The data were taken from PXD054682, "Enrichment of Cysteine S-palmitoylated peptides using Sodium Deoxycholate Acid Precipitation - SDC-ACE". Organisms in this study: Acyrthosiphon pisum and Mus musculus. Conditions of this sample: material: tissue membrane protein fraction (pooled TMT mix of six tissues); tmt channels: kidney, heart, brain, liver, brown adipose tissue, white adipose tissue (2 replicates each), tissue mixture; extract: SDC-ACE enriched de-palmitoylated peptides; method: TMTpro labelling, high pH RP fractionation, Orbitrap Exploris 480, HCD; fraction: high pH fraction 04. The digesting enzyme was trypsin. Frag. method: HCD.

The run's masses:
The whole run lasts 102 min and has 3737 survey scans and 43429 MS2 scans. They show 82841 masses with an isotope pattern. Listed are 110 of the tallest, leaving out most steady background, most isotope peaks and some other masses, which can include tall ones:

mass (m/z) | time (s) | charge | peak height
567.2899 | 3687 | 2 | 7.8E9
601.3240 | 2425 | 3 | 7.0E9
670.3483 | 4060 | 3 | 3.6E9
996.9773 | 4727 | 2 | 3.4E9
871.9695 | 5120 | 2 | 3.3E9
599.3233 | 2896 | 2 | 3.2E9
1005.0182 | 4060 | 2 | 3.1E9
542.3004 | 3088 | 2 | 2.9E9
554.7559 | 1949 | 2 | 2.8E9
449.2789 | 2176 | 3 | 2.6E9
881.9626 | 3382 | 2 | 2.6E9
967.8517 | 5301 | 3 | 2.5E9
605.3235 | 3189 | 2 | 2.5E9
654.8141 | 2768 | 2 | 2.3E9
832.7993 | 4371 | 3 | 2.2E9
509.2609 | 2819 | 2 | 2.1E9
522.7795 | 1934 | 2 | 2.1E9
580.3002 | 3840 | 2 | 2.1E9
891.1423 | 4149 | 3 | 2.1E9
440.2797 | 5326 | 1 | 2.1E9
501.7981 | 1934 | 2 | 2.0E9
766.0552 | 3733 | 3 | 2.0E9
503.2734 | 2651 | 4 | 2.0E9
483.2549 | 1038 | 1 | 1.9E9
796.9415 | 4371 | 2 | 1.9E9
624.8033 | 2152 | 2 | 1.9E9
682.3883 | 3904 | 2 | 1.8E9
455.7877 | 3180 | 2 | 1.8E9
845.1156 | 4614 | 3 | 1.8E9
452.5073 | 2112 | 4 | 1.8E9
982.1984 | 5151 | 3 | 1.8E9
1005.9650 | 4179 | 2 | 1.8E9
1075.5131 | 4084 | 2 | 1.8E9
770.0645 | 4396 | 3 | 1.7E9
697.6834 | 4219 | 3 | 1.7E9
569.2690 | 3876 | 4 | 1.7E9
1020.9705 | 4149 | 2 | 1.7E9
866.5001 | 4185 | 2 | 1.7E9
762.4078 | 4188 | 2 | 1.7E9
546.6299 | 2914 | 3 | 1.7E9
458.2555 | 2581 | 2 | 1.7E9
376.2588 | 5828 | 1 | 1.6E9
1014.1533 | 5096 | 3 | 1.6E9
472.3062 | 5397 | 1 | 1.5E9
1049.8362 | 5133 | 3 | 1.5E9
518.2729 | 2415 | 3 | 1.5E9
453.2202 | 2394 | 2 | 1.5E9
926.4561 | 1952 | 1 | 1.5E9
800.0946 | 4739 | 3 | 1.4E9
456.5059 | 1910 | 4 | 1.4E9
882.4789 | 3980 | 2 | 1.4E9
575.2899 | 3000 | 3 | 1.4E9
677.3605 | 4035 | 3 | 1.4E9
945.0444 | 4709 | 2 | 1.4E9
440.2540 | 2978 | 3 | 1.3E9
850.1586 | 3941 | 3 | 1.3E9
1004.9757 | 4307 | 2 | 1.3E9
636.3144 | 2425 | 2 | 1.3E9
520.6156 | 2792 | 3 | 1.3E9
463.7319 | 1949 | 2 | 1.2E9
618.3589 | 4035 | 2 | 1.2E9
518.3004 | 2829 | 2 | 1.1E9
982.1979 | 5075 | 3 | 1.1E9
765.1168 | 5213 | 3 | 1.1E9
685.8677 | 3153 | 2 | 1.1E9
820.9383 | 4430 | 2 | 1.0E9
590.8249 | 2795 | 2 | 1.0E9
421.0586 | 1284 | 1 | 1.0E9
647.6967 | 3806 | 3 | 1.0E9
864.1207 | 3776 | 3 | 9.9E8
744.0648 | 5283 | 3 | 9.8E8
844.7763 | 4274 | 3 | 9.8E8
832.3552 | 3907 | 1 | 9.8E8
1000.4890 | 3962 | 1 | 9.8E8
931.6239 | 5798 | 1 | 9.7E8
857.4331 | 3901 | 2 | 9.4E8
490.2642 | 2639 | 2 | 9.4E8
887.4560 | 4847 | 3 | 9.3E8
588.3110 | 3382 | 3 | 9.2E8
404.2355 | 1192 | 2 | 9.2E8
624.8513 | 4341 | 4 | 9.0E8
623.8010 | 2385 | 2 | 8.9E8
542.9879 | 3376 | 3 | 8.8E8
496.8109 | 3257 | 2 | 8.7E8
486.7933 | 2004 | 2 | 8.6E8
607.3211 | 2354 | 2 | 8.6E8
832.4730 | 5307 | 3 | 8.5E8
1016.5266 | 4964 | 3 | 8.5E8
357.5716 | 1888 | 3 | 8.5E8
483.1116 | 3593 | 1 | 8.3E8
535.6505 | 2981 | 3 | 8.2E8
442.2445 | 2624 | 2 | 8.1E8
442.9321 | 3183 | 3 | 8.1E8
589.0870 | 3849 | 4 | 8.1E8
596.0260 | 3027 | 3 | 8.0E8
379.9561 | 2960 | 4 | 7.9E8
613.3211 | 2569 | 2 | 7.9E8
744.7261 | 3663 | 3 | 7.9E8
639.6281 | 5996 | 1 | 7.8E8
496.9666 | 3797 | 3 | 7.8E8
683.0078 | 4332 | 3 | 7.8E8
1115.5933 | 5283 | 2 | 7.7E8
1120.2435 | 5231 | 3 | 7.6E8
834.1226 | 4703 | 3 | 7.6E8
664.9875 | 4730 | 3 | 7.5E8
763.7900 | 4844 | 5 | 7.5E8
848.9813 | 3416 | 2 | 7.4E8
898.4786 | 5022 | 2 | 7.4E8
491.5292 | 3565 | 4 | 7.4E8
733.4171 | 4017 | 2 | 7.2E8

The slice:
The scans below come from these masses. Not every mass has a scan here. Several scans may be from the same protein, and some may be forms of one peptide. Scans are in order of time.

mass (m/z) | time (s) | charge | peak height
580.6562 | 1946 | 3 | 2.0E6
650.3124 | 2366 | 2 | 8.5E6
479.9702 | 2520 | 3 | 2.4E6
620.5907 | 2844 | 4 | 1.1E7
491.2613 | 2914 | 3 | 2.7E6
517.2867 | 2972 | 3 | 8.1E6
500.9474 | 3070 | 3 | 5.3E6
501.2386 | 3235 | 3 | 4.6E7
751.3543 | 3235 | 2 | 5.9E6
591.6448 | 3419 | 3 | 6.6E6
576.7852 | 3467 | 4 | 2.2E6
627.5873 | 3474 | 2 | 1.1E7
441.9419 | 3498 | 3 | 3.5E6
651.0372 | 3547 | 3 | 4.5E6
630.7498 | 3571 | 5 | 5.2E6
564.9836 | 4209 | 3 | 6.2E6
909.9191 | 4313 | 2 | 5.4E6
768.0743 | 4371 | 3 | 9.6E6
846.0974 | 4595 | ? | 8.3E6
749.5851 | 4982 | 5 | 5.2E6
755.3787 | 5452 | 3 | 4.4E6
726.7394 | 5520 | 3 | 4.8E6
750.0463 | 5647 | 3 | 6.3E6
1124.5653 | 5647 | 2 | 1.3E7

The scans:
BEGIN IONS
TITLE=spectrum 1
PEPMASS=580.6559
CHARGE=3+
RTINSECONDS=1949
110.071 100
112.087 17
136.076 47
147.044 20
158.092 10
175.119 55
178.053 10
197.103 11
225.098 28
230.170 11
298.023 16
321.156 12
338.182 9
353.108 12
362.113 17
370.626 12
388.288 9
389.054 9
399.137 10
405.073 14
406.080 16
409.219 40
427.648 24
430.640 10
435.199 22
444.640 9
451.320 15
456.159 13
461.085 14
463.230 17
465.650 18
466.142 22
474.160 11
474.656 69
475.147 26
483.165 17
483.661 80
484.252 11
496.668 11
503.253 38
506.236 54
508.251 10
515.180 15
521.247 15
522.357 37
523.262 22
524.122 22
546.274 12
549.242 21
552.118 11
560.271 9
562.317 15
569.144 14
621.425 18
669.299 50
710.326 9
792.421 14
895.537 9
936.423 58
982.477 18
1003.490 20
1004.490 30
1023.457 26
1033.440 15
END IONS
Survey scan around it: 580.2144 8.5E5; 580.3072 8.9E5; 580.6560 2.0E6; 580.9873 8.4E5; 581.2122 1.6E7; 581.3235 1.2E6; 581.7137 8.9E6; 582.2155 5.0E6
Peak identities:
| m/z | ion |
|---|---|
| 110.071 | Imm-H |
| 451.320 | y1 |
| 522.357 | y2 |
| 560.271 | b7++ |
| 621.425 | y3 |
| 982.477 | b6 |
Putative IDs:
- K(tmtpro)C(cam)AC(cam)ASHVAK(tmtpro)	low, 55%
- other	low, 45%
From: Drebrin (Dbn1, Q9QXS6), if the peptide is right

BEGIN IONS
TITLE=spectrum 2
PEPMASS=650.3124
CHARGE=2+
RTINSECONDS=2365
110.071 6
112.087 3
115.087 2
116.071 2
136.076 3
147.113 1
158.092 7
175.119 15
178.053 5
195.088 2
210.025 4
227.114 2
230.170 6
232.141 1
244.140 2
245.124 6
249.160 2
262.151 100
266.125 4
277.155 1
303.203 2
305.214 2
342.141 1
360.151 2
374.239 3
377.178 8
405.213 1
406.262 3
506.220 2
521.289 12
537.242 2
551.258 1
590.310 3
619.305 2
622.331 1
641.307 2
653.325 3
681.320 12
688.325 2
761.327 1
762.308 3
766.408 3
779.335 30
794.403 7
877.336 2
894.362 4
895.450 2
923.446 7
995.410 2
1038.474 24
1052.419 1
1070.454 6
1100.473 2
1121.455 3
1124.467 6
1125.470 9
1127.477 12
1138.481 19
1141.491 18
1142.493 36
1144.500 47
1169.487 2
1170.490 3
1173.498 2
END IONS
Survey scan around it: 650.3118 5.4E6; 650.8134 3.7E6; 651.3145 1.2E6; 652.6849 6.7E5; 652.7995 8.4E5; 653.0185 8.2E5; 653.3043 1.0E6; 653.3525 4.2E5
Peak identities:
| m/z | ion |
|---|---|
| 112.087 | Imm-R-NH3 |
| 158.092 | y1-NH3 |
| 175.119 | y1 |
| 244.140 | y2-H2O |
| 245.124 | y2-NH3 |
| 262.151 | y2 |
| 305.214 | tag ion |
| 360.151 | y3-NH3 |
| 377.178 | y3 |
| 406.262 | b1 |
| 506.220 | y4 |
| 521.289 | b2 |
| 619.305 | y5 |
| 641.307 | parent-H2O++ |
| 653.325 | a3 |
| 681.320 | b3 |
| 761.327 | y6-H2O |
| 762.308 | y6-NH3 |
| 766.408 | a4 |
| 779.335 | y6 |
| 794.403 | b4 |
| 877.336 | y7-NH3 |
| 894.362 | y7 |
| 895.450 | a5 |
| 923.446 | b5 |
| 1038.474 | b6 |
Putative IDs:
- (tmtpro)-TDC(cam)LEDSR	high, 99%
From: Cell growth regulator with RING finger domain protein 1 (Cgrrf1, Q8BMJ7)

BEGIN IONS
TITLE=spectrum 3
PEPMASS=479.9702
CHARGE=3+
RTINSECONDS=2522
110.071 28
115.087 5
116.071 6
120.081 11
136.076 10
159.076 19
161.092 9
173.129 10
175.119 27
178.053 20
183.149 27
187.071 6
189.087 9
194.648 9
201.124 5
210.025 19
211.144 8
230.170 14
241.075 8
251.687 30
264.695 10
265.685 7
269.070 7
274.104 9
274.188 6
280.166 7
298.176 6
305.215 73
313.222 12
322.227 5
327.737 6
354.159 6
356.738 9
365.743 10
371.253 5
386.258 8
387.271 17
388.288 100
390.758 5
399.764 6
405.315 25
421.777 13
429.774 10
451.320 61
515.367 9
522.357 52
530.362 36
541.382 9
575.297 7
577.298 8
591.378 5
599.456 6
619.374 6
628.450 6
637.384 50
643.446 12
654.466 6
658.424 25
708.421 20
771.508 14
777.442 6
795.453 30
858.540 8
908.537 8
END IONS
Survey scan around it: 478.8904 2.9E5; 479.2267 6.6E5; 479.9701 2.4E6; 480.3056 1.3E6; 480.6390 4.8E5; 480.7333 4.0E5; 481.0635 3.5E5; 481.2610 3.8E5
Peak identities:
| m/z | ion |
|---|---|
| 265.685 | b2++ |
| 274.104 | internal-SAD |
| 280.166 | internal-PIS-H2O |
| 298.176 | internal-PIS |
| 305.215 | tag ion |
| 313.222 | b3-H2O++ |
| 322.227 | b3++ |
| 356.738 | b4-H2O++ |
| 365.743 | b4++ |
| 405.315 | a1 |
| 451.320 | y1 |
| 522.357 | y2 |
| 530.362 | b2 |
| 619.374 | y3-H2O |
| 637.384 | y3 |
| 643.446 | b3 |
| 708.421 | y4 |
| 777.442 | y5-H2O |
| 795.453 | y5 |
| 908.537 | y6 |
Putative IDs:
- K(tmtpro)PISADAK(tmtpro)	fairly high, 85%
- (tmtpro)-KPISADAK(tmtpro)	very low, 5%
Same sequence; the site is what is uncertain.
From: Four and a half LIM domains protein 1 (Fhl1, P97447)

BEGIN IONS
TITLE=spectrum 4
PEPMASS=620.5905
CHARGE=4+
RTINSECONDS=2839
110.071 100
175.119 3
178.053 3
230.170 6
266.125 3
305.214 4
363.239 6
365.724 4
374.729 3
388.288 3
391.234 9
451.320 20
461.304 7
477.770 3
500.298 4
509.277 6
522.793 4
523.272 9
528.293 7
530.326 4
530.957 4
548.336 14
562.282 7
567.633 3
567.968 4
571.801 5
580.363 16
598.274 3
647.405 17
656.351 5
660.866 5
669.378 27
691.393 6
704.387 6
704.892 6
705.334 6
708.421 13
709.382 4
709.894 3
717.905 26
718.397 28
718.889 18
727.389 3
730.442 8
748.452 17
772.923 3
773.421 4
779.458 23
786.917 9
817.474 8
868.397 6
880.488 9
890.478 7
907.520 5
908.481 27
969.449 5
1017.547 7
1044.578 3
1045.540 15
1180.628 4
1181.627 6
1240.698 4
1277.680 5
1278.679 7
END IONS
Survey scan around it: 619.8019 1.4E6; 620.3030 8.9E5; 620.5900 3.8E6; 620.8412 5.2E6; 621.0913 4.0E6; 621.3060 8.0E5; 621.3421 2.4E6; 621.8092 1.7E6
Peak identities:
| m/z | ion |
|---|---|
| 110.071 | Imm-H |
| 266.125 | internal-HQ |
| 305.214 | tag ion |
| 391.234 | internal-PPPV |
| 451.320 | y1 |
| 461.304 | b2 |
| 522.793 | y6++ |
| 523.272 | b7++ |
| 528.293 | internal-PPPVH |
| 530.326 | b3-H2O |
| 548.336 | b3 |
| 567.633 | b13+++ |
| 567.968 | b13+++ iso1 |
| 571.801 | b8++ |
| 580.363 | y2 |
| 647.405 | b4 |
| 656.351 | internal-PPPVHQ |
| 660.866 | y9-NH3++ |
| 669.378 | y9++ |
| 691.393 | y3-NH3 |
| 708.421 | y3 |
| 709.382 | b11-H2O++ |
| 717.905 | y10++ |
| 730.442 | b5-H2O |
| 748.452 | b5 |
| 779.458 | y4 |
| 786.917 | b12++ |
| 880.488 | a6 |
| 890.478 | b6-H2O |
| 907.520 | y5 |
| 908.481 | b6 |
| 1017.547 | a7 |
| 1044.578 | y6 |
| 1045.540 | b7 |
| 1240.698 | y8 |
Putative IDs:
- (tmtpro)-GVSVTC(cam)HPPPVHQAQEK(tmtpro)	high, 99%
From: 3'-5' exoribonuclease HELZ2 (Helz2, E9QAM5)

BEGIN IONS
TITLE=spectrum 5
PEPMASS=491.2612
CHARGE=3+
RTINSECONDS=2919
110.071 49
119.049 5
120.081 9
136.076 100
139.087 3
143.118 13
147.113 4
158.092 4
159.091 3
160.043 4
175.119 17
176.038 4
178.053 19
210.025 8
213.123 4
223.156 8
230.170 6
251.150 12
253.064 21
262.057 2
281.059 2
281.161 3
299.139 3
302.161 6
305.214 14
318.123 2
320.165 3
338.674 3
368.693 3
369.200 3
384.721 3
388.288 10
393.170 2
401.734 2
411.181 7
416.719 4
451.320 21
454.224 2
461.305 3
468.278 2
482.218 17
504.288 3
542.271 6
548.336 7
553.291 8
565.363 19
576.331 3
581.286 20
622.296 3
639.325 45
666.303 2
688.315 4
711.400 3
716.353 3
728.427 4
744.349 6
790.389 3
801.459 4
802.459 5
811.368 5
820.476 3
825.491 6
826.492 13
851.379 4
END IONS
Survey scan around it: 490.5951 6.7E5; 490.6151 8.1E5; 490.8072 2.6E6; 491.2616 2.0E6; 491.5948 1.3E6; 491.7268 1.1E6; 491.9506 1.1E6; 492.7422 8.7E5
Peak identities:
| m/z | ion |
|---|---|
| 110.071 | Imm-H |
| 136.076 | Imm-Y |
| 223.156 | a2 |
| 251.150 | b2 |
| 305.214 | tag ion |
| 393.170 | b3-H2O |
| 411.181 | b3 |
| 451.320 | y1 |
| 454.224 | a4 |
| 482.218 | b4 |
| 548.336 | y2-NH3 |
| 553.291 | a5 |
| 565.363 | y2 |
| 581.286 | b5 |
| 711.400 | y3-NH3 |
| 716.353 | a6 |
| 728.427 | y3 |
| 744.349 | b6 |
Putative IDs:
- HLC(cam)AVYYNK(tmtpro)	high, 99%
From: Phenylalanine--tRNA ligase beta subunit (Farsb, Q9WUA2)

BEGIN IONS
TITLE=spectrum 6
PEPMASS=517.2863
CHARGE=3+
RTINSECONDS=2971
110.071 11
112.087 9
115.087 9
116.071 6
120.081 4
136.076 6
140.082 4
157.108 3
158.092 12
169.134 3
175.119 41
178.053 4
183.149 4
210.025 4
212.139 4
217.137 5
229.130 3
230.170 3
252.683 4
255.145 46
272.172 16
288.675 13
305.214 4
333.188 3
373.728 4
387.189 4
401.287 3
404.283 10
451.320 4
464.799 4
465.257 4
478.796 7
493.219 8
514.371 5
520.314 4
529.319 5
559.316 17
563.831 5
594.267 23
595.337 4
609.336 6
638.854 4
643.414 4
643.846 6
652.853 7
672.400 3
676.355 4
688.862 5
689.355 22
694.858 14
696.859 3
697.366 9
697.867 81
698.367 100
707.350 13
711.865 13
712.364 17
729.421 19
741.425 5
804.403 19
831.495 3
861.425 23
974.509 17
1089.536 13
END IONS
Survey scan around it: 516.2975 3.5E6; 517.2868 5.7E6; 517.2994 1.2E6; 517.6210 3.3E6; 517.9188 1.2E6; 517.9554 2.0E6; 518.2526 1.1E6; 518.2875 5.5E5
Peak identities:
| m/z | ion |
|---|---|
| 112.087 | Imm-R-NH3 |
| 157.108 | y1-H2O |
| 158.092 | y1-NH3 |
| 175.119 | y1 |
| 229.130 | y2-NH3 |
| 288.675 | b2++ |
| 305.214 | tag ion |
| 333.188 | y3 |
| 373.728 | b4++ |
| 478.796 | b6++ |
| 493.219 | y4 |
| 520.314 | b7-H2O++ |
| 529.319 | b7++ |
| 559.316 | b2-NH3 |
| 594.267 | y5 |
| 609.336 | b8++ |
| 643.846 | b9-H2O++ |
| 652.853 | b9++ |
| 672.400 | b3-NH3 |
| 707.350 | y6 |
| 729.421 | b4-NH3 |
| 804.403 | y7 |
| 861.425 | y8 |
| 974.509 | y9 |
| 1089.536 | y10 |
Putative IDs:
- (tmtpro)-RDLGPLTC(cam)SAR	high, 99%
From: Striated muscle-specific serine/threonine-protein kinase (Speg, Q62407)

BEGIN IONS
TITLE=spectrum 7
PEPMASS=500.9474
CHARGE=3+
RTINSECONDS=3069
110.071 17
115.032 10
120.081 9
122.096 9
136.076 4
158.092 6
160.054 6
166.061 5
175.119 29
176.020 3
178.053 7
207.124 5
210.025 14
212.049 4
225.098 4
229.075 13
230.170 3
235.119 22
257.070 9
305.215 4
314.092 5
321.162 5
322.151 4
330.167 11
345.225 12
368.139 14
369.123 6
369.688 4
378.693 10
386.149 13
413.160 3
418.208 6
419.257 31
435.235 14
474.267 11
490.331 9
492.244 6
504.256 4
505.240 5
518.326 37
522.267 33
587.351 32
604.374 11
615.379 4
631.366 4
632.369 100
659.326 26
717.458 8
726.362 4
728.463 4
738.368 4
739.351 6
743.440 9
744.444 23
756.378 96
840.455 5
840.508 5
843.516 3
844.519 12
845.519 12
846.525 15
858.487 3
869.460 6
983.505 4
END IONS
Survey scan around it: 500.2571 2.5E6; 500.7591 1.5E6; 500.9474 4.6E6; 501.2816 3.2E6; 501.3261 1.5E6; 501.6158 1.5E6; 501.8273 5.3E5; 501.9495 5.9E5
Peak identities:
| m/z | ion |
|---|---|
| 110.071 | Imm-H |
| 136.076 | Imm-Y |
| 158.092 | y1-NH3 |
| 175.119 | y1 |
| 207.124 | internal-PH-CO |
| 225.098 | internal-HS |
| 235.119 | internal-PH |
| 305.215 | tag ion |
| 322.151 | internal-PHS |
| 330.167 | y5++ |
| 369.688 | y6-H2O++ |
| 378.693 | y6++ |
| 418.208 | y3-NH3 |
| 419.257 | b2 |
| 435.235 | y3 |
| 490.331 | a3 |
| 504.256 | y4-H2O |
| 505.240 | y4-NH3 |
| 518.326 | b3 |
| 522.267 | y4 |
| 604.374 | a4 |
| 632.369 | b4 |
| 659.326 | y5 |
| 738.368 | y6-H2O |
| 739.351 | y6-NH3 |
| 756.378 | y6 |
| 869.460 | y7 |
| 983.505 | y8 |
Putative IDs:
- (tmtpro)-GGVNIPHSPYR	high, 99%
From: Filamin-B (Flnb, Q80X90)

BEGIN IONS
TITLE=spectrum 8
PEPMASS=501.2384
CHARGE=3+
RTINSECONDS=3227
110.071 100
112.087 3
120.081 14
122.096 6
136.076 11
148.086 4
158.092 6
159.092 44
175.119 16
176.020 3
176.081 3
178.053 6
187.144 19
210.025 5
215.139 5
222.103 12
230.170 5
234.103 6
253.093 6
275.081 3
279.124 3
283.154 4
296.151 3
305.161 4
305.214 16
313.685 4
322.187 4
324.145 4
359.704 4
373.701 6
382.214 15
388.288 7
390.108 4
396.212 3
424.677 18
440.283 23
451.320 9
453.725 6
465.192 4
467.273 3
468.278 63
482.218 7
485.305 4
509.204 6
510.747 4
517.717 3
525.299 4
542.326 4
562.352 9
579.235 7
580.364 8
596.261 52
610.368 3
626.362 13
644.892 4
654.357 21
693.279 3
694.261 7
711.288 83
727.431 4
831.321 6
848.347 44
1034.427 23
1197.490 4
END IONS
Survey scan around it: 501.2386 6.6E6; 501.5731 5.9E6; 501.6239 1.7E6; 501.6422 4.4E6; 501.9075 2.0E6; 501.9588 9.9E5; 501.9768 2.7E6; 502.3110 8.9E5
Peak identities:
| m/z | ion |
|---|---|
| 110.071 | Imm-H |
| 112.087 | Imm-R-NH3 |
| 120.081 | Imm-F |
| 136.076 | Imm-Y |
| 158.092 | y1-NH3 |
| 159.092 | Imm-W |
| 175.119 | y1 |
| 253.093 | internal-HD |
| 275.081 | internal-NC(cam) |
| 296.151 | internal-WH-CO |
| 305.161 | y2-NH3 |
| 305.214 | tag ion |
| 322.187 | y2 |
| 324.145 | internal-WH |
| 390.108 | internal-DNC(cam) |
| 396.212 | b3++ |
| 424.677 | y6++ |
| 440.283 | a1 |
| 453.725 | b4++ |
| 465.192 | y3-NH3 |
| 468.278 | b1 |
| 482.218 | y3 |
| 509.204 | y7-NH3++ |
| 510.747 | b5++ |
| 517.717 | y7++ |
| 579.235 | y4-NH3 |
| 596.261 | y4 |
| 626.362 | a2 |
| 654.357 | b2 |
| 693.279 | y5-H2O |
| 694.261 | y5-NH3 |
| 711.288 | y5 |
| 831.321 | y6-NH3 |
| 848.347 | y6 |
| 1034.427 | y7 |
Putative IDs:
- (tmtpro)-YWHDNC(cam)FR	high, 99%
From: Four and a half LIM domains protein 1 (Fhl1, P97447)

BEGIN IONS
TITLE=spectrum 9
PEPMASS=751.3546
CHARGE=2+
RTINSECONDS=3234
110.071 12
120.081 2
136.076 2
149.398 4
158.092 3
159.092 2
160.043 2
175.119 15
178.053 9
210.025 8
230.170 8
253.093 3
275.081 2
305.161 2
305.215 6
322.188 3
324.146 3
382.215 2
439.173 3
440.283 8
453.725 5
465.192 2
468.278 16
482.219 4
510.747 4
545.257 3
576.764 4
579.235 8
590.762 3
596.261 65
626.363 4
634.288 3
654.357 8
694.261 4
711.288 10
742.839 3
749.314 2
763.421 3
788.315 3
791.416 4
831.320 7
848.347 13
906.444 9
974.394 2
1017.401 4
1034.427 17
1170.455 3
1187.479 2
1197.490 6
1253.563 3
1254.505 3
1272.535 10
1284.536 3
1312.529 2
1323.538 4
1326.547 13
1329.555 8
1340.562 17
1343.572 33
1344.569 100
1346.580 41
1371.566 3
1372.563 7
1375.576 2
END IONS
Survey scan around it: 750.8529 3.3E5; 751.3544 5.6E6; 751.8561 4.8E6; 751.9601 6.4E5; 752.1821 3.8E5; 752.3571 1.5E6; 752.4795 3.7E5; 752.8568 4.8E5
Same neutral mass as scan 8, at another charge and at about the same time. Shared peaks include that scan's b5++, y1, y2, y3, y4, y5, y6 and y7.
Peak identities:
| m/z | ion |
|---|---|
| 110.071 | Imm-H |
| 120.081 | Imm-F |
| 136.076 | Imm-Y |
| 158.092 | y1-NH3 |
| 159.092 | Imm-W |
| 175.119 | y1 |
| 253.093 | internal-HD |
| 275.081 | internal-NC(cam) |
| 305.161 | y2-NH3 |
| 305.215 | tag ion |
| 322.188 | y2 |
| 324.146 | internal-WH |
| 439.173 | internal-WHD |
| 440.283 | a1 |
| 453.725 | b4++ |
| 465.192 | y3-NH3 |
| 468.278 | b1 |
| 482.219 | y3 |
| 510.747 | b5++ |
| 579.235 | y4-NH3 |
| 590.762 | b6++ |
| 596.261 | y4 |
| 626.363 | a2 |
| 654.357 | b2 |
| 694.261 | y5-NH3 |
| 711.288 | y5 |
| 742.839 | parent-NH3++ |
| 763.421 | a3 |
| 791.416 | b3 |
| 831.320 | y6-NH3 |
| 848.347 | y6 |
| 906.444 | b4 |
| 1017.401 | y7-NH3 |
| 1034.427 | y7 |
Putative IDs:
- (tmtpro)-YWHDNC(cam)FR	high, 99%
From: Four and a half LIM domains protein 1 (Fhl1, P97447)

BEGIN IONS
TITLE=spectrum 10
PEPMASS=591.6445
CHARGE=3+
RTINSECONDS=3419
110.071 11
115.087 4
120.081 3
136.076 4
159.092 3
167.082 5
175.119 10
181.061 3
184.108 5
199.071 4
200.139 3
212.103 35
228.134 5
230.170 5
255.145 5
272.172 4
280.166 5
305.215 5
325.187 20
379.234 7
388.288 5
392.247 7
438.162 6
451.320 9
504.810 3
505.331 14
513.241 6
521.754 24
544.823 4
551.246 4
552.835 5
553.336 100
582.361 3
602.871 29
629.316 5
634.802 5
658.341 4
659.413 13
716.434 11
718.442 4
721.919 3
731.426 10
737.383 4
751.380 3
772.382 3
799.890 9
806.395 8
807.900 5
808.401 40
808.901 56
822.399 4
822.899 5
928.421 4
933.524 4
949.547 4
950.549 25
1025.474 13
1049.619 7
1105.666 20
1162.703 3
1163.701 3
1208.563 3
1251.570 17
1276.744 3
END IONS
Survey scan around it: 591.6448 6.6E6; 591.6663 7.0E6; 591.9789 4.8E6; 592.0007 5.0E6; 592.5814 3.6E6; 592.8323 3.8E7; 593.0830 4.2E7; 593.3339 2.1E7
Peak identities:
| m/z | ion |
|---|---|
| 159.092 | Imm-W |
| 175.119 | y1 |
| 255.145 | y2-NH3 |
| 272.172 | y2 |
| 305.215 | tag ion |
| 392.247 | b1 |
| 505.331 | b2 |
| 513.241 | y8-NH3++ |
| 521.754 | y8++ |
| 629.316 | y5 |
| 634.802 | y10++ |
| 658.341 | b9++ |
| 731.426 | b4 |
| 751.380 | b10++ |
| 928.421 | y7-NH3 |
| 1025.474 | y8-NH3 |
| 1251.570 | y10-NH3 |
Putative IDs:
- (tmtpro)-SIPEPC(cam)RGNWPR	high, 99%
From: 3'-5' exoribonuclease HELZ2 (Helz2, E9QAM5)

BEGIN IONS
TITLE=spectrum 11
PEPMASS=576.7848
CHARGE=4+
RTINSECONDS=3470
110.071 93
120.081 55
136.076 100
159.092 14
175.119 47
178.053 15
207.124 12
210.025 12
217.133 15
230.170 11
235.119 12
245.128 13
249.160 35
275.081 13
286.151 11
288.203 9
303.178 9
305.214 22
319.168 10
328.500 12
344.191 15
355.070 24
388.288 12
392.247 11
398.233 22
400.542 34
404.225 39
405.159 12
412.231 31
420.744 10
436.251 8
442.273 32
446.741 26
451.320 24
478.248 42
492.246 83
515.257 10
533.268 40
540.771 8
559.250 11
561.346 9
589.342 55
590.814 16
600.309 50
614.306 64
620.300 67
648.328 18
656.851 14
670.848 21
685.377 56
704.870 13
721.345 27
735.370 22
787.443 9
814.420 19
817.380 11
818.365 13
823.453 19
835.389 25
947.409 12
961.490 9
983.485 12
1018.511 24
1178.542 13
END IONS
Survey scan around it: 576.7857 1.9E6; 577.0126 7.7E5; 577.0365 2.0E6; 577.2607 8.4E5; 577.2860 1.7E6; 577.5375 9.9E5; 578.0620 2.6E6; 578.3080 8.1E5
Peak identities:
| m/z | ion |
|---|---|
| 110.071 | Imm-H |
| 120.081 | Imm-F |
| 175.119 | y1 |
| 207.124 | internal-PH-CO |
| 217.133 | internal-FP-CO |
| 235.119 | internal-PH |
| 245.128 | internal-FP |
| 286.151 | y2-NH3 |
| 303.178 | y2 |
| 305.214 | tag ion |
| 328.500 | b5+++ |
| 404.225 | y3 |
| 405.159 | internal-C(cam)PF |
| 412.231 | b4++ |
| 442.273 | b1 |
| 492.246 | b5++ |
| 515.257 | y4-H2O |
| 533.268 | y4 |
| 540.771 | b6++ |
| 561.346 | a2 |
| 589.342 | b2 |
| 614.306 | b7++ |
| 620.300 | y5 |
| 670.848 | b8++ |
| 721.345 | y6 |
| 735.370 | b9++ |
| 817.380 | y7-H2O |
| 818.365 | y7-NH3 |
| 823.453 | b4 |
| 835.389 | y7 |
| 947.409 | y8-NH3 |
| 983.485 | b5 |
Putative IDs:
- (tmtpro)-HFPHC(cam)PFLENTSETQR	high, 99%
From: Baculoviral IAP repeat-containing protein 2 (Birc2, Q62210)

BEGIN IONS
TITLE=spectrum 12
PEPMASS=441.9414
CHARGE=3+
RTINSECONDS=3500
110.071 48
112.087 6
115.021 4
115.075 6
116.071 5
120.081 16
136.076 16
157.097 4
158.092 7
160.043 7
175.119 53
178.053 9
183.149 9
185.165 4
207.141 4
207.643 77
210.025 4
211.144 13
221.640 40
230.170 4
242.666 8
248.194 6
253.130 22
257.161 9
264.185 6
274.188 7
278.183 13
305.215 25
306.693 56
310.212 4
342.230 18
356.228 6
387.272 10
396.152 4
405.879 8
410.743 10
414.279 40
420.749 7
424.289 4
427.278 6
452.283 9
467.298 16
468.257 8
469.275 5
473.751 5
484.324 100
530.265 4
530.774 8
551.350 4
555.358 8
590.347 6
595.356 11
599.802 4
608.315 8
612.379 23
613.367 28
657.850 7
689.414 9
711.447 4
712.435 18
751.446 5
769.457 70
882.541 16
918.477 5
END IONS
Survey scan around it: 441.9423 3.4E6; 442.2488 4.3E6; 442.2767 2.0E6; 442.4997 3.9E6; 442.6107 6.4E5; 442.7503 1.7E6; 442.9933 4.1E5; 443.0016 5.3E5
Peak identities:
| m/z | ion |
|---|---|
| 110.071 | Imm-H |
| 112.087 | Imm-R-NH3 |
| 157.097 | internal-GV |
| 158.092 | y1-NH3 |
| 175.119 | y1 |
| 183.149 | internal-PL-CO |
| 211.144 | internal-PL |
| 221.640 | b1++ |
| 242.666 | y4++ |
| 257.161 | y2-NH3 |
| 274.188 | y2 |
| 278.183 | b2++ |
| 305.215 | tag ion |
| 306.693 | b3++ |
| 310.212 | internal-PLV |
| 356.228 | b4++ |
| 387.272 | y3 |
| 414.279 | a1 |
| 420.749 | b5++ |
| 467.298 | y4-NH3 |
| 469.275 | b6++ |
| 484.324 | y4 |
| 555.358 | b2 |
| 595.356 | y5-H2O |
| 612.379 | b3 |
| 613.367 | y5 |
| 711.447 | b4 |
| 712.435 | y6 |
| 751.446 | y7-H2O |
| 769.457 | y7 |
| 882.541 | y8 |
Putative IDs:
- (tmtpro)-HLGVEPLVR	high, 99%
From: Striated muscle-specific serine/threonine-protein kinase (Speg, Q62407)

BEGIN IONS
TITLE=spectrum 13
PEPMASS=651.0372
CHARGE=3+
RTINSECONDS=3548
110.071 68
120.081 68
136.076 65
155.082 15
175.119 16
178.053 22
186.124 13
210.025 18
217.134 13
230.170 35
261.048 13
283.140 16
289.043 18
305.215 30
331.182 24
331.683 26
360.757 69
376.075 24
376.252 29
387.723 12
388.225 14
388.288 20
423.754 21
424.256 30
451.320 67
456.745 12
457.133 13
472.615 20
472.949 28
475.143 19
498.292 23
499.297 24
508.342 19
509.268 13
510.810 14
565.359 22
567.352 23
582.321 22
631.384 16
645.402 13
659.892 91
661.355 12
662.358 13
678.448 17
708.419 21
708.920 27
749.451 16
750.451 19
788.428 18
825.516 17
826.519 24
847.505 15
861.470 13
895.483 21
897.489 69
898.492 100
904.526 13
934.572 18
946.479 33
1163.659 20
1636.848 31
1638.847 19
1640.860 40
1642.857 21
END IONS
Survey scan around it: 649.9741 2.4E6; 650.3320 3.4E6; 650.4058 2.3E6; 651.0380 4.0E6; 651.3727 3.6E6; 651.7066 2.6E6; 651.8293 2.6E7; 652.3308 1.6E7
Peak identities:
| m/z | ion |
|---|---|
| 305.215 | tag ion |
| 376.252 | b1 |
| 451.320 | y1 |
| 509.268 | b7++ |
| 788.428 | y11++ |
| 934.572 | y5 |
Putative IDs:
- (tmtpro)-APSGRDEPC(cam)LLK(tmtpro)	fairly high, 90%
From: Filamin-B (Flnb, Q80X90)

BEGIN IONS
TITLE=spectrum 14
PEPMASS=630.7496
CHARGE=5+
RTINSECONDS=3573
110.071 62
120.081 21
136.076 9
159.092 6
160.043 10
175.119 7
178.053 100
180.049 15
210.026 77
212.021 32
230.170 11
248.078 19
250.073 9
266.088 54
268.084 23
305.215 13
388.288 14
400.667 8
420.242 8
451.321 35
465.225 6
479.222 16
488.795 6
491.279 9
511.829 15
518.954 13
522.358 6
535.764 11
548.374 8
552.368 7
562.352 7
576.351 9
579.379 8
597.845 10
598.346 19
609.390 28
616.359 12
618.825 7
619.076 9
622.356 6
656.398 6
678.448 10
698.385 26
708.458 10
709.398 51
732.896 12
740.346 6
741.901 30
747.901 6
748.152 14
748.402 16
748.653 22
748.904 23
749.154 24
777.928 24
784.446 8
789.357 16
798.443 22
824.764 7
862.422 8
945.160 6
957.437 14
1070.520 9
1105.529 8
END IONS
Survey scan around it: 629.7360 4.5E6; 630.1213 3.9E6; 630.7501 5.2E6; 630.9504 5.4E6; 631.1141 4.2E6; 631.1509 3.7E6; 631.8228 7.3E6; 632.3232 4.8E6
Peak identities:
| m/z | ion |
|---|---|
| 110.071 | Imm-H |
| 159.092 | Imm-W |
| 305.215 | tag ion |
| 420.242 | b1 |
| 451.321 | y1 |
| 491.279 | b2 |
| 511.829 | b4++ |
| 518.954 | y10+++ |
| 562.352 | a3 |
| 576.351 | b5++ |
| 579.379 | y2 |
| 616.359 | y8++ |
| 678.448 | y3 |
| 698.385 | b7++ |
| 709.398 | y9++ |
| 732.896 | b8-H2O++ |
| 741.901 | b8++ |
| 777.928 | y10++ |
| 798.443 | b9++ |
| 824.764 | b16+++ |
Putative IDs:
- (tmtpro)-DAVK(tmtpro)EEDSLHWQRPGDVQK(tmtpro)	high, 99%
From: Pregnancy zone protein (Pzp, Q61838)

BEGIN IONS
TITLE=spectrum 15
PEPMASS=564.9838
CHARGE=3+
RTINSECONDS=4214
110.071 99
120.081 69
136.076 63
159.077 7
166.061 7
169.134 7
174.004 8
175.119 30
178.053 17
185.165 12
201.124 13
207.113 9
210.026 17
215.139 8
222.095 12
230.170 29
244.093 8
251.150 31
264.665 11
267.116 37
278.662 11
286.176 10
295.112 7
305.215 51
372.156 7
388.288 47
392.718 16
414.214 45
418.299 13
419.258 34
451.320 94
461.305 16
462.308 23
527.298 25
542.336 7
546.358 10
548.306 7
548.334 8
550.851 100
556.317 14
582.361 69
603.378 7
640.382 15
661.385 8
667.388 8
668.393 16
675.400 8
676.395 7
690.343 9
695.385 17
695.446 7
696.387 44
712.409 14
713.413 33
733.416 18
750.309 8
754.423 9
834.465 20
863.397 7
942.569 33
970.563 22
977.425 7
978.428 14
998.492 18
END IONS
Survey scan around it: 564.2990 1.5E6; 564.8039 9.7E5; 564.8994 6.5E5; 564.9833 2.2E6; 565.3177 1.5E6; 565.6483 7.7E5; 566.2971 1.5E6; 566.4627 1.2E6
Peak identities:
| m/z | ion |
|---|---|
| 110.071 | Imm-H |
| 136.076 | Imm-Y |
| 251.150 | b2 |
| 305.215 | tag ion |
| 414.214 | b3 |
| 451.320 | y1 |
| 527.298 | b4 |
| 582.361 | y2 |
| 640.382 | b5 |
| 695.446 | y3 |
| 754.423 | b6 |
| 998.492 | b8 |
Putative IDs:
- IHYLLNEDIMK(tmtpro)	high, 99%
From: Pregnancy zone protein (Pzp, Q61838)

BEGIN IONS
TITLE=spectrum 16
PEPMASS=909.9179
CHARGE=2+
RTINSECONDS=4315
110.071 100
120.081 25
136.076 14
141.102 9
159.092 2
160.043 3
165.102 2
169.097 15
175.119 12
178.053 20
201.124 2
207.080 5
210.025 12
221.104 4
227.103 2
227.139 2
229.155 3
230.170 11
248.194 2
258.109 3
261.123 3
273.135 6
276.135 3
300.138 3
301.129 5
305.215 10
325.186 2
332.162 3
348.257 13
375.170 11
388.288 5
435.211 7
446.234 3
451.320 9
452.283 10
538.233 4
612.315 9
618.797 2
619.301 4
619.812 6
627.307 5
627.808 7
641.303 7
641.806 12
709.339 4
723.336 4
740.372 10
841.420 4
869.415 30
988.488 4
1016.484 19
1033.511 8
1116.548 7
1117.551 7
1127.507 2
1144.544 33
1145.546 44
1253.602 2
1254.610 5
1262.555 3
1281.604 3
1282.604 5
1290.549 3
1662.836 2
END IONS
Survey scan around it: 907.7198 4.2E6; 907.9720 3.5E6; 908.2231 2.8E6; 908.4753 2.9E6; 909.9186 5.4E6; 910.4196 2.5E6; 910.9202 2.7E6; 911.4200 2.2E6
Peak identities:
| m/z | ion |
|---|---|
| 110.071 | Imm-H |
| 120.081 | Imm-F |
| 136.076 | Imm-Y |
| 141.102 | internal-PA-CO |
| 169.097 | internal-PA |
| 207.080 | y2 |
| 258.109 | internal-QE |
| 261.123 | internal-YP |
| 273.135 | internal-HY-CO |
| 276.135 | internal-FQ |
| 300.138 | internal-PAM |
| 301.129 | internal-HY |
| 305.215 | tag ion |
| 332.162 | internal-YPA |
| 375.170 | y4 |
| 452.283 | b1 |
| 538.233 | y5 |
| 612.315 | b2 |
| 641.303 | b7++ |
| 740.372 | b3 |
| 841.420 | a4 |
| 869.415 | b4 |
| 988.488 | a5 |
| 1016.484 | b5 |
| 1116.548 | a6 |
| 1117.551 | a6 iso1 |
| 1127.507 | b6-NH3 |
| 1144.544 | b6 |
| 1145.546 | b6 iso1 |
| 1253.602 | a7 |
| 1281.604 | b7 |
Putative IDs:
- (tmtpro)-FC(cam)QEFQHYPAMG	high, 99%
From: Pregnancy zone protein (Pzp, Q61838)

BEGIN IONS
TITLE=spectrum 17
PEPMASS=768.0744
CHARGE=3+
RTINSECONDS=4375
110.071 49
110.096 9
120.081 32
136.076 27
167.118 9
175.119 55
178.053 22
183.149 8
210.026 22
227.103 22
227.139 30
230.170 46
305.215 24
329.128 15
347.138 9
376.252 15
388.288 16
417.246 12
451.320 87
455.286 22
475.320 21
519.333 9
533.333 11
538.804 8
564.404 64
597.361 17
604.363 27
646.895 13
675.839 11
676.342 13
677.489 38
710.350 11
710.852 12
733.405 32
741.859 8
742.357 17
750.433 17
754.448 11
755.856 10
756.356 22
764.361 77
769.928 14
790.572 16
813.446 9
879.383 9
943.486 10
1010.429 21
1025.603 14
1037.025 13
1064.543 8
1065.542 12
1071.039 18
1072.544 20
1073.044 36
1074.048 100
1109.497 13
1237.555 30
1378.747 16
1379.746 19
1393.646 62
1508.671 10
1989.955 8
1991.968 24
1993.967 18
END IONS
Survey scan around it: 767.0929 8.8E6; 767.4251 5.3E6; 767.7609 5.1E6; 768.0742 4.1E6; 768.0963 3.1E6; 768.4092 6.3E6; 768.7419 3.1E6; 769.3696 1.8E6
Peak identities:
| m/z | ion |
|---|---|
| 175.119 | y1 |
| 305.215 | tag ion |
| 417.246 | y3 |
| 455.286 | b3++ |
| 533.333 | b5++ |
| 597.361 | b7++ |
| 646.895 | b8++ |
| 764.361 | y6 |
| 769.928 | b10++ |
| 813.446 | b11++ |
| 879.383 | y7 |
| 943.486 | b13++ |
| 1010.429 | y8 |
| 1064.543 | b15++ |
| 1109.497 | y9 |
| 1237.555 | y11 |
| 1393.646 | y13 |
| 1508.671 | y14 |
Putative IDs:
- (tmtpro)-GK(tmtpro)DGVGAVMDSMELER	high, 99%
From: Elongation factor G, mitochondrial (Gfm1, Q8K0D5)

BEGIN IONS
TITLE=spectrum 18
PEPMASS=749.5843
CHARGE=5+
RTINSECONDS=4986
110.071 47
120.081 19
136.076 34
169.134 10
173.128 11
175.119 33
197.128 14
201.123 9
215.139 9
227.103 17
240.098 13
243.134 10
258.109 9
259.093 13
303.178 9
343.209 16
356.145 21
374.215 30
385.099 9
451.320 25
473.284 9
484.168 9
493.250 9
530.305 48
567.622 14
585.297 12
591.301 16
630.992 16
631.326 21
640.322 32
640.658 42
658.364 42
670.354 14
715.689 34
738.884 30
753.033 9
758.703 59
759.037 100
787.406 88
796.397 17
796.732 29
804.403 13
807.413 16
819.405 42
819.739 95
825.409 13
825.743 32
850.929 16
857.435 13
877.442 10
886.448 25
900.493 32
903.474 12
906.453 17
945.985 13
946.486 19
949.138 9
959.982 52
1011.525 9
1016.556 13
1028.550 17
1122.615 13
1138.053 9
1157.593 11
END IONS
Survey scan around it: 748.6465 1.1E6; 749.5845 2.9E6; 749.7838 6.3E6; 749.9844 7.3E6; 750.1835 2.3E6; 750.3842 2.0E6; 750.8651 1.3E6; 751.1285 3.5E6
Peak identities:
| m/z | ion |
|---|---|
| 110.071 | Imm-H |
| 120.081 | Imm-F |
| 173.128 | internal-LS-CO |
| 175.119 | y1 |
| 201.123 | internal-LS |
| 215.139 | internal-IE-CO |
| 227.103 | internal-PE |
| 240.098 | internal-EQ-H2O |
| 243.134 | internal-IE |
| 258.109 | internal-EQ |
| 259.093 | internal-EE |
| 303.178 | y2 |
| 356.145 | internal-PEE |
| 374.215 | y3 |
| 473.284 | y4 |
| 530.305 | y5 |
| 567.622 | b11+++ |
| 591.301 | b12+++ |
| 640.322 | b13+++ |
| 640.658 | b13+++ iso1 |
| 658.364 | y6 |
| 670.354 | b8++ |
| 715.689 | b15+++ |
| 738.884 | b9++ |
| 758.703 | b16+++ |
| 759.037 | b16+++ iso1 |
| 787.406 | y7 |
| 796.397 | b17+++ |
| 796.732 | b17+++ iso1 |
| 807.413 | b10++ |
| 825.409 | b18+++ |
| 825.743 | b18+++ iso1 |
| 850.929 | b11++ |
| 877.442 | b12-H2O++ |
| 886.448 | b12++ |
| 900.493 | y8 |
| 959.982 | b13++ |
| 1011.525 | y9-NH3 |
| 1028.550 | y9 |
| 1157.593 | y10 |
Putative IDs:
- (tmtpro)-SFIREC(cam)IEHHSAFPEELSLEQIEQGVAQR	high, 99%
From: 3'-5' exoribonuclease HELZ2 (Helz2, E9QAM5)

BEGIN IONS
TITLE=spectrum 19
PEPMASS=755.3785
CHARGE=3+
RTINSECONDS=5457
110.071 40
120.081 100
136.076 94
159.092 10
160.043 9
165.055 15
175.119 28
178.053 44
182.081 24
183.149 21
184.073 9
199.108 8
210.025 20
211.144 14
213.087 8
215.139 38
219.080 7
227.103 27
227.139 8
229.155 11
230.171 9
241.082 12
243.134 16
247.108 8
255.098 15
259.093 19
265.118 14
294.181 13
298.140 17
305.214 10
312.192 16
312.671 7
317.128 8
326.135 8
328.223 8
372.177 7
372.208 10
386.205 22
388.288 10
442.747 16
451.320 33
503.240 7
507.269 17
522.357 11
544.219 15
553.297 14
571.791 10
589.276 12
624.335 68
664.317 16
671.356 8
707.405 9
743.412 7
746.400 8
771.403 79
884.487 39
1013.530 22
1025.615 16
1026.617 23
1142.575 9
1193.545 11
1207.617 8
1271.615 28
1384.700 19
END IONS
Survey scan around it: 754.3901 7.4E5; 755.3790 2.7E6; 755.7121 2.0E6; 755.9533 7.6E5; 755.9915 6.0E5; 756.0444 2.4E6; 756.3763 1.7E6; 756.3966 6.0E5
Peak identities:
| m/z | ion |
|---|---|
| 120.081 | Imm-F |
| 136.076 | Imm-Y |
| 182.081 | y1 |
| 294.181 | internal-PIT-H2O |
| 305.214 | tag ion |
| 312.192 | internal-PIT |
| 317.128 | internal-C(cam)GV |
| 372.177 | internal-LEE |
| 553.297 | b2 |
| 624.335 | b3 |
| 707.405 | b4-CH4SO |
| 743.412 | a4 |
| 771.403 | b4 |
| 884.487 | b5 |
| 1013.530 | b6 |
| 1142.575 | b7 |
| 1207.617 | b8-CH4SO |
| 1271.615 | b8 |
| 1384.700 | b9 |
Putative IDs:
- (tmtpro)-TM(ox)AFLEEELPITAC(cam)GVY	high, 99%
From: Pregnancy zone protein (Pzp, Q61838)

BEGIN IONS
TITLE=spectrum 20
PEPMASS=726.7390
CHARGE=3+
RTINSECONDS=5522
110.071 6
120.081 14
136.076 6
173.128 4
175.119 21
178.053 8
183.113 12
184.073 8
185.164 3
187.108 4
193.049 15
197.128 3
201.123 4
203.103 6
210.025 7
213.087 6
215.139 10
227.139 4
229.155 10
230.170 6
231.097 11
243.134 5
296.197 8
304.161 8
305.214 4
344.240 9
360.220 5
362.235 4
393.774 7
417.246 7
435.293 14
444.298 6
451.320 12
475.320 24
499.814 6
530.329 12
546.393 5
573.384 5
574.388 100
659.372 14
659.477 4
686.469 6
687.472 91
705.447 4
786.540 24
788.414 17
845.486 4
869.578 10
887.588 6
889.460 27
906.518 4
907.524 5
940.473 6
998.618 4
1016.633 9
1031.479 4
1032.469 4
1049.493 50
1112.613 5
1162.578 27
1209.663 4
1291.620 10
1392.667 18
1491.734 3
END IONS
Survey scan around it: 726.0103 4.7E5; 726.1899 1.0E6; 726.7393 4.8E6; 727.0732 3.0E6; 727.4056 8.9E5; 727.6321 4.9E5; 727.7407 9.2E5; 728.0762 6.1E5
Peak identities:
| m/z | ion |
|---|---|
| 173.128 | internal-VT-CO |
| 175.119 | y1 |
| 183.113 | internal-VT-H2O |
| 201.123 | internal-VT |
| 203.103 | internal-TE-CO |
| 213.087 | internal-TE-H2O |
| 215.139 | internal-EL-CO |
| 231.097 | internal-TE |
| 243.134 | internal-EL |
| 304.161 | y2 |
| 305.214 | tag ion |
| 362.235 | b1 |
| 417.246 | y3 |
| 475.320 | b2 |
| 530.329 | y4 |
| 546.393 | a3 |
| 574.388 | b3 |
| 659.372 | y5 |
| 659.477 | a4 |
| 687.472 | b4 |
| 786.540 | b5 |
| 788.414 | y6 |
| 869.578 | b6-H2O |
| 887.588 | b6 |
| 889.460 | y7 |
| 998.618 | b7-H2O |
| 1016.633 | b7 |
| 1031.479 | y8-H2O |
| 1032.469 | y8-NH3 |
| 1049.493 | y8 |
| 1162.578 | y9 |
| 1291.620 | y10 |
| 1392.667 | y11 |
| 1491.734 | y12 |
Putative IDs:
- (tmtpro)-GLVIVTELC(cam)TEELLER	high, 99%
From: Striated muscle-specific serine/threonine-protein kinase (Speg, Q62407)

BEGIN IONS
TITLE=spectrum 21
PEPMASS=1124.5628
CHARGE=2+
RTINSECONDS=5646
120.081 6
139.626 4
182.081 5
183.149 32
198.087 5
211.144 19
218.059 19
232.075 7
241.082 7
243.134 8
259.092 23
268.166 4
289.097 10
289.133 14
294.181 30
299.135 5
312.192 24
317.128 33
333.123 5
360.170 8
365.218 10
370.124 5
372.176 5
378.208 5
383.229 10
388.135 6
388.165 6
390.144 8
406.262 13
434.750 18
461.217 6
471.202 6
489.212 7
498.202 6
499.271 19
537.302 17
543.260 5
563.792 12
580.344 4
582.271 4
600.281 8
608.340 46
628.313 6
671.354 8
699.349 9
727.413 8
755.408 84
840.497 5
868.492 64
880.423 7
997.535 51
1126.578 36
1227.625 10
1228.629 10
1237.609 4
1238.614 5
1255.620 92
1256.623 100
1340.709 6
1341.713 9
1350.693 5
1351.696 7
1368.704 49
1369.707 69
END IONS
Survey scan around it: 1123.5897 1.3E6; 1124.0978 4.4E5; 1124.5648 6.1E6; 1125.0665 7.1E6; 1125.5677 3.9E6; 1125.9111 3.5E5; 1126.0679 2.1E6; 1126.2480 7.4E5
Compared with scan 19, the neutral mass is about 16.00 Da lighter. Recurring here: scan 19's y1. Moved by the same mass: scan 19's b2 to 537.302, b3 to 608.340, b4 to 755.408, b5 to 868.492, b6 to 997.535.
Peak identities:
| m/z | ion |
|---|---|
| 120.081 | Imm-F |
| 182.081 | y1 |
| 183.149 | internal-LP-CO |
| 211.144 | internal-LP |
| 218.059 | internal-C(cam)G |
| 232.075 | internal-AC(cam) |
| 241.082 | internal-EE-H2O |
| 243.134 | internal-LE |
| 259.092 | internal-EE |
| 289.097 | internal-AC(cam)G |
| 294.181 | internal-PIT-H2O |
| 312.192 | internal-PIT |
| 317.128 | internal-C(cam)GV |
| 333.123 | internal-TAC(cam) |
| 370.124 | internal-EEE-H2O |
| 372.176 | internal-LEE |
| 383.229 | internal-PITA |
| 388.135 | internal-EEE |
| 388.165 | internal-AC(cam)GV |
| 390.144 | internal-TAC(cam)G |
| 406.262 | b1 |
| 498.202 | y4 |
| 537.302 | b2 |
| 543.260 | internal-PITAC(cam) |
| 580.344 | a3 |
| 600.281 | internal-PITAC(cam)G |
| 608.340 | b3 |
| 727.413 | a4 |
| 755.408 | b4 |
| 840.497 | a5 |
| 868.492 | b5 |
| 880.423 | y8 |
| 997.535 | b6 |
| 1126.578 | b7 |
| 1227.625 | a8 |
| 1228.629 | a8 iso1 |
| 1237.609 | b8-H2O |
| 1238.614 | b8-H2O iso1 |
| 1255.620 | b8 |
| 1256.623 | b8 iso1 |
| 1340.709 | a9 |
| 1341.713 | a9 iso1 |
| 1350.693 | b9-H2O |
| 1351.696 | b9-H2O iso1 |
| 1368.704 | b9 |
| 1369.707 | b9 iso1 |
Putative IDs:
- (tmtpro)-TMAFLEEELPITAC(cam)GVY	high, 99%
From: Pregnancy zone protein (Pzp, Q61838)

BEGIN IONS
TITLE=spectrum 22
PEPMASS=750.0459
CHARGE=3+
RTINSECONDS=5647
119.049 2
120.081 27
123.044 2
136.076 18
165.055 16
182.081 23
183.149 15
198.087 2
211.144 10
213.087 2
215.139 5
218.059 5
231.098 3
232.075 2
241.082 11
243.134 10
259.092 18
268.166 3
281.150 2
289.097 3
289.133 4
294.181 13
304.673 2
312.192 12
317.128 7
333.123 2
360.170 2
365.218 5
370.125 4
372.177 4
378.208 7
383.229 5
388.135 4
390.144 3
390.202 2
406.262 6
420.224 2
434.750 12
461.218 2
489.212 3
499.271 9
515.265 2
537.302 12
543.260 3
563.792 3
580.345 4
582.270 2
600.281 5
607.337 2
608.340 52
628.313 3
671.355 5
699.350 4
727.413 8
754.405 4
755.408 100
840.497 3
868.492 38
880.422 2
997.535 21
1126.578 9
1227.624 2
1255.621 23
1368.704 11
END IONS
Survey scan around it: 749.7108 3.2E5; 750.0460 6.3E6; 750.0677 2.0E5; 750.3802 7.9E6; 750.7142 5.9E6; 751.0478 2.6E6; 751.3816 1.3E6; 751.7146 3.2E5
The same neutral mass as scan 21, at another charge and at about the same time. The peaks in common include scan 21's b4, b5, b6, b7, b8, b9, y1 and y8.
Peak identities:
| m/z | ion |
|---|---|
| 120.081 | Imm-F |
| 136.076 | Imm-Y |
| 182.081 | y1 |
| 183.149 | internal-LP-CO |
| 211.144 | internal-LP |
| 215.139 | internal-IT |
| 218.059 | internal-C(cam)G |
| 231.098 | internal-EE-CO |
| 232.075 | internal-AC(cam) |
| 241.082 | internal-EE-H2O |
| 243.134 | internal-LE |
| 259.092 | internal-EE |
| 281.150 | y2 |
| 289.097 | internal-AC(cam)G |
| 294.181 | internal-PIT-H2O |
| 312.192 | internal-PIT |
| 317.128 | internal-C(cam)GV |
| 333.123 | internal-TAC(cam) |
| 370.125 | internal-EEE-H2O |
| 372.177 | internal-LEE |
| 383.229 | internal-PITA |
| 388.135 | internal-EEE |
| 390.144 | internal-TAC(cam)G |
| 390.202 | internal-FLE |
| 406.262 | b1 |
| 537.302 | b2 |
| 543.260 | internal-PITAC(cam) |
| 580.345 | a3 |
| 600.281 | internal-PITAC(cam)G |
| 608.340 | b3 |
| 727.413 | a4 |
| 755.408 | b4 |
| 840.497 | a5 |
| 868.492 | b5 |
| 880.422 | y8 |
| 997.535 | b6 |
| 1126.578 | b7 |
| 1227.624 | a8 |
| 1255.621 | b8 |
| 1368.704 | b9 |
Putative IDs:
- (tmtpro)-TMAFLEEELPITAC(cam)GVY	high, 99%
From: Pregnancy zone protein (Pzp, Q61838)

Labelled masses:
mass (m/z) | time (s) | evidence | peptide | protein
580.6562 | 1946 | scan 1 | K(tmtpro)C(cam)AC(cam)ASHVAK(tmtpro) (uncertain) | Dbn1, if the peptide is right
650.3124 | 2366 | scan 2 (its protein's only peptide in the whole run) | (tmtpro)-TDC(cam)LEDSR | Cgrrf1 (rests on one peptide)
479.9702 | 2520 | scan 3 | K(tmtpro)PISADAK(tmtpro) (site uncertain) | Fhl1
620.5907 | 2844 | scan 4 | (tmtpro)-GVSVTC(cam)HPPPVHQAQEK(tmtpro) | Helz2
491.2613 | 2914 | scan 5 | HLC(cam)AVYYNK(tmtpro) | Farsb
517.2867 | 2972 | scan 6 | (tmtpro)-RDLGPLTC(cam)SAR | Speg
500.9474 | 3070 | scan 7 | (tmtpro)-GGVNIPHSPYR | Flnb
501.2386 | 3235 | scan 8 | (tmtpro)-YWHDNC(cam)FR | Fhl1
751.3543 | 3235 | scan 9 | (tmtpro)-YWHDNC(cam)FR | Fhl1
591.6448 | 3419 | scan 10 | (tmtpro)-SIPEPC(cam)RGNWPR | Helz2
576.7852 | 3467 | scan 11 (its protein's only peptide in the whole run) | (tmtpro)-HFPHC(cam)PFLENTSETQR | Birc2 (rests on one peptide)
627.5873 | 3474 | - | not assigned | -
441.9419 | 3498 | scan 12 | (tmtpro)-HLGVEPLVR | Speg
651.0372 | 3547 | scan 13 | (tmtpro)-APSGRDEPC(cam)LLK(tmtpro) | Flnb
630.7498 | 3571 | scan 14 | (tmtpro)-DAVK(tmtpro)EEDSLHWQRPGDVQK(tmtpro) | Pzp
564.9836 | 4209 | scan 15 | IHYLLNEDIMK(tmtpro) | Pzp
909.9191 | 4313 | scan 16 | (tmtpro)-FC(cam)QEFQHYPAMG | Pzp
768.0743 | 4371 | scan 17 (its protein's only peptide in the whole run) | (tmtpro)-GK(tmtpro)DGVGAVMDSMELER | Gfm1 (rests on one peptide)
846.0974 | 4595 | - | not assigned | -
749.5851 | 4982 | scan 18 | (tmtpro)-SFIREC(cam)IEHHSAFPEELSLEQIEQGVAQR | Helz2
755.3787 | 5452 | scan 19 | (tmtpro)-TM(ox)AFLEEELPITAC(cam)GVY | Pzp
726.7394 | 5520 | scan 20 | (tmtpro)-GLVIVTELC(cam)TEELLER | Speg
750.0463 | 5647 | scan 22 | (tmtpro)-TMAFLEEELPITAC(cam)GVY | Pzp
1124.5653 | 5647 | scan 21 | (tmtpro)-TMAFLEEELPITAC(cam)GVY | Pzp

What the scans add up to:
- Scans 3, 8 and 9: 2 peptides of Four and a half LIM domains protein 1 (Fhl1, P97447). These scans cover residues 45-52 and 60-67 of its 280 residues.
- Scans 4, 10 and 18: 3 peptides of 3'-5' exoribonuclease HELZ2 (Helz2, E9QAM5). These scans cover residues 408-424, 1176-1204 and 2411-2422 of its 2947 residues.
- Scans 6, 12 and 20: 3 peptides of Striated muscle-specific serine/threonine-protein kinase (Speg, Q62407). These scans cover residues 226-234, 1462-1472 and 1674-1689 of its 3262 residues.
- Scans 7 and 13: 2 peptides of Filamin-B (Flnb, Q80X90). These scans cover residues 723-733 and 1944-1955 of its 2602 residues.
- Scans 14, 15, 16, 19, 21 and 22: 4 peptides of Pregnancy zone protein (Pzp, Q61838). These scans cover residues 236-252, 477-487, 688-699 and 1185-1203 of its 1495 residues.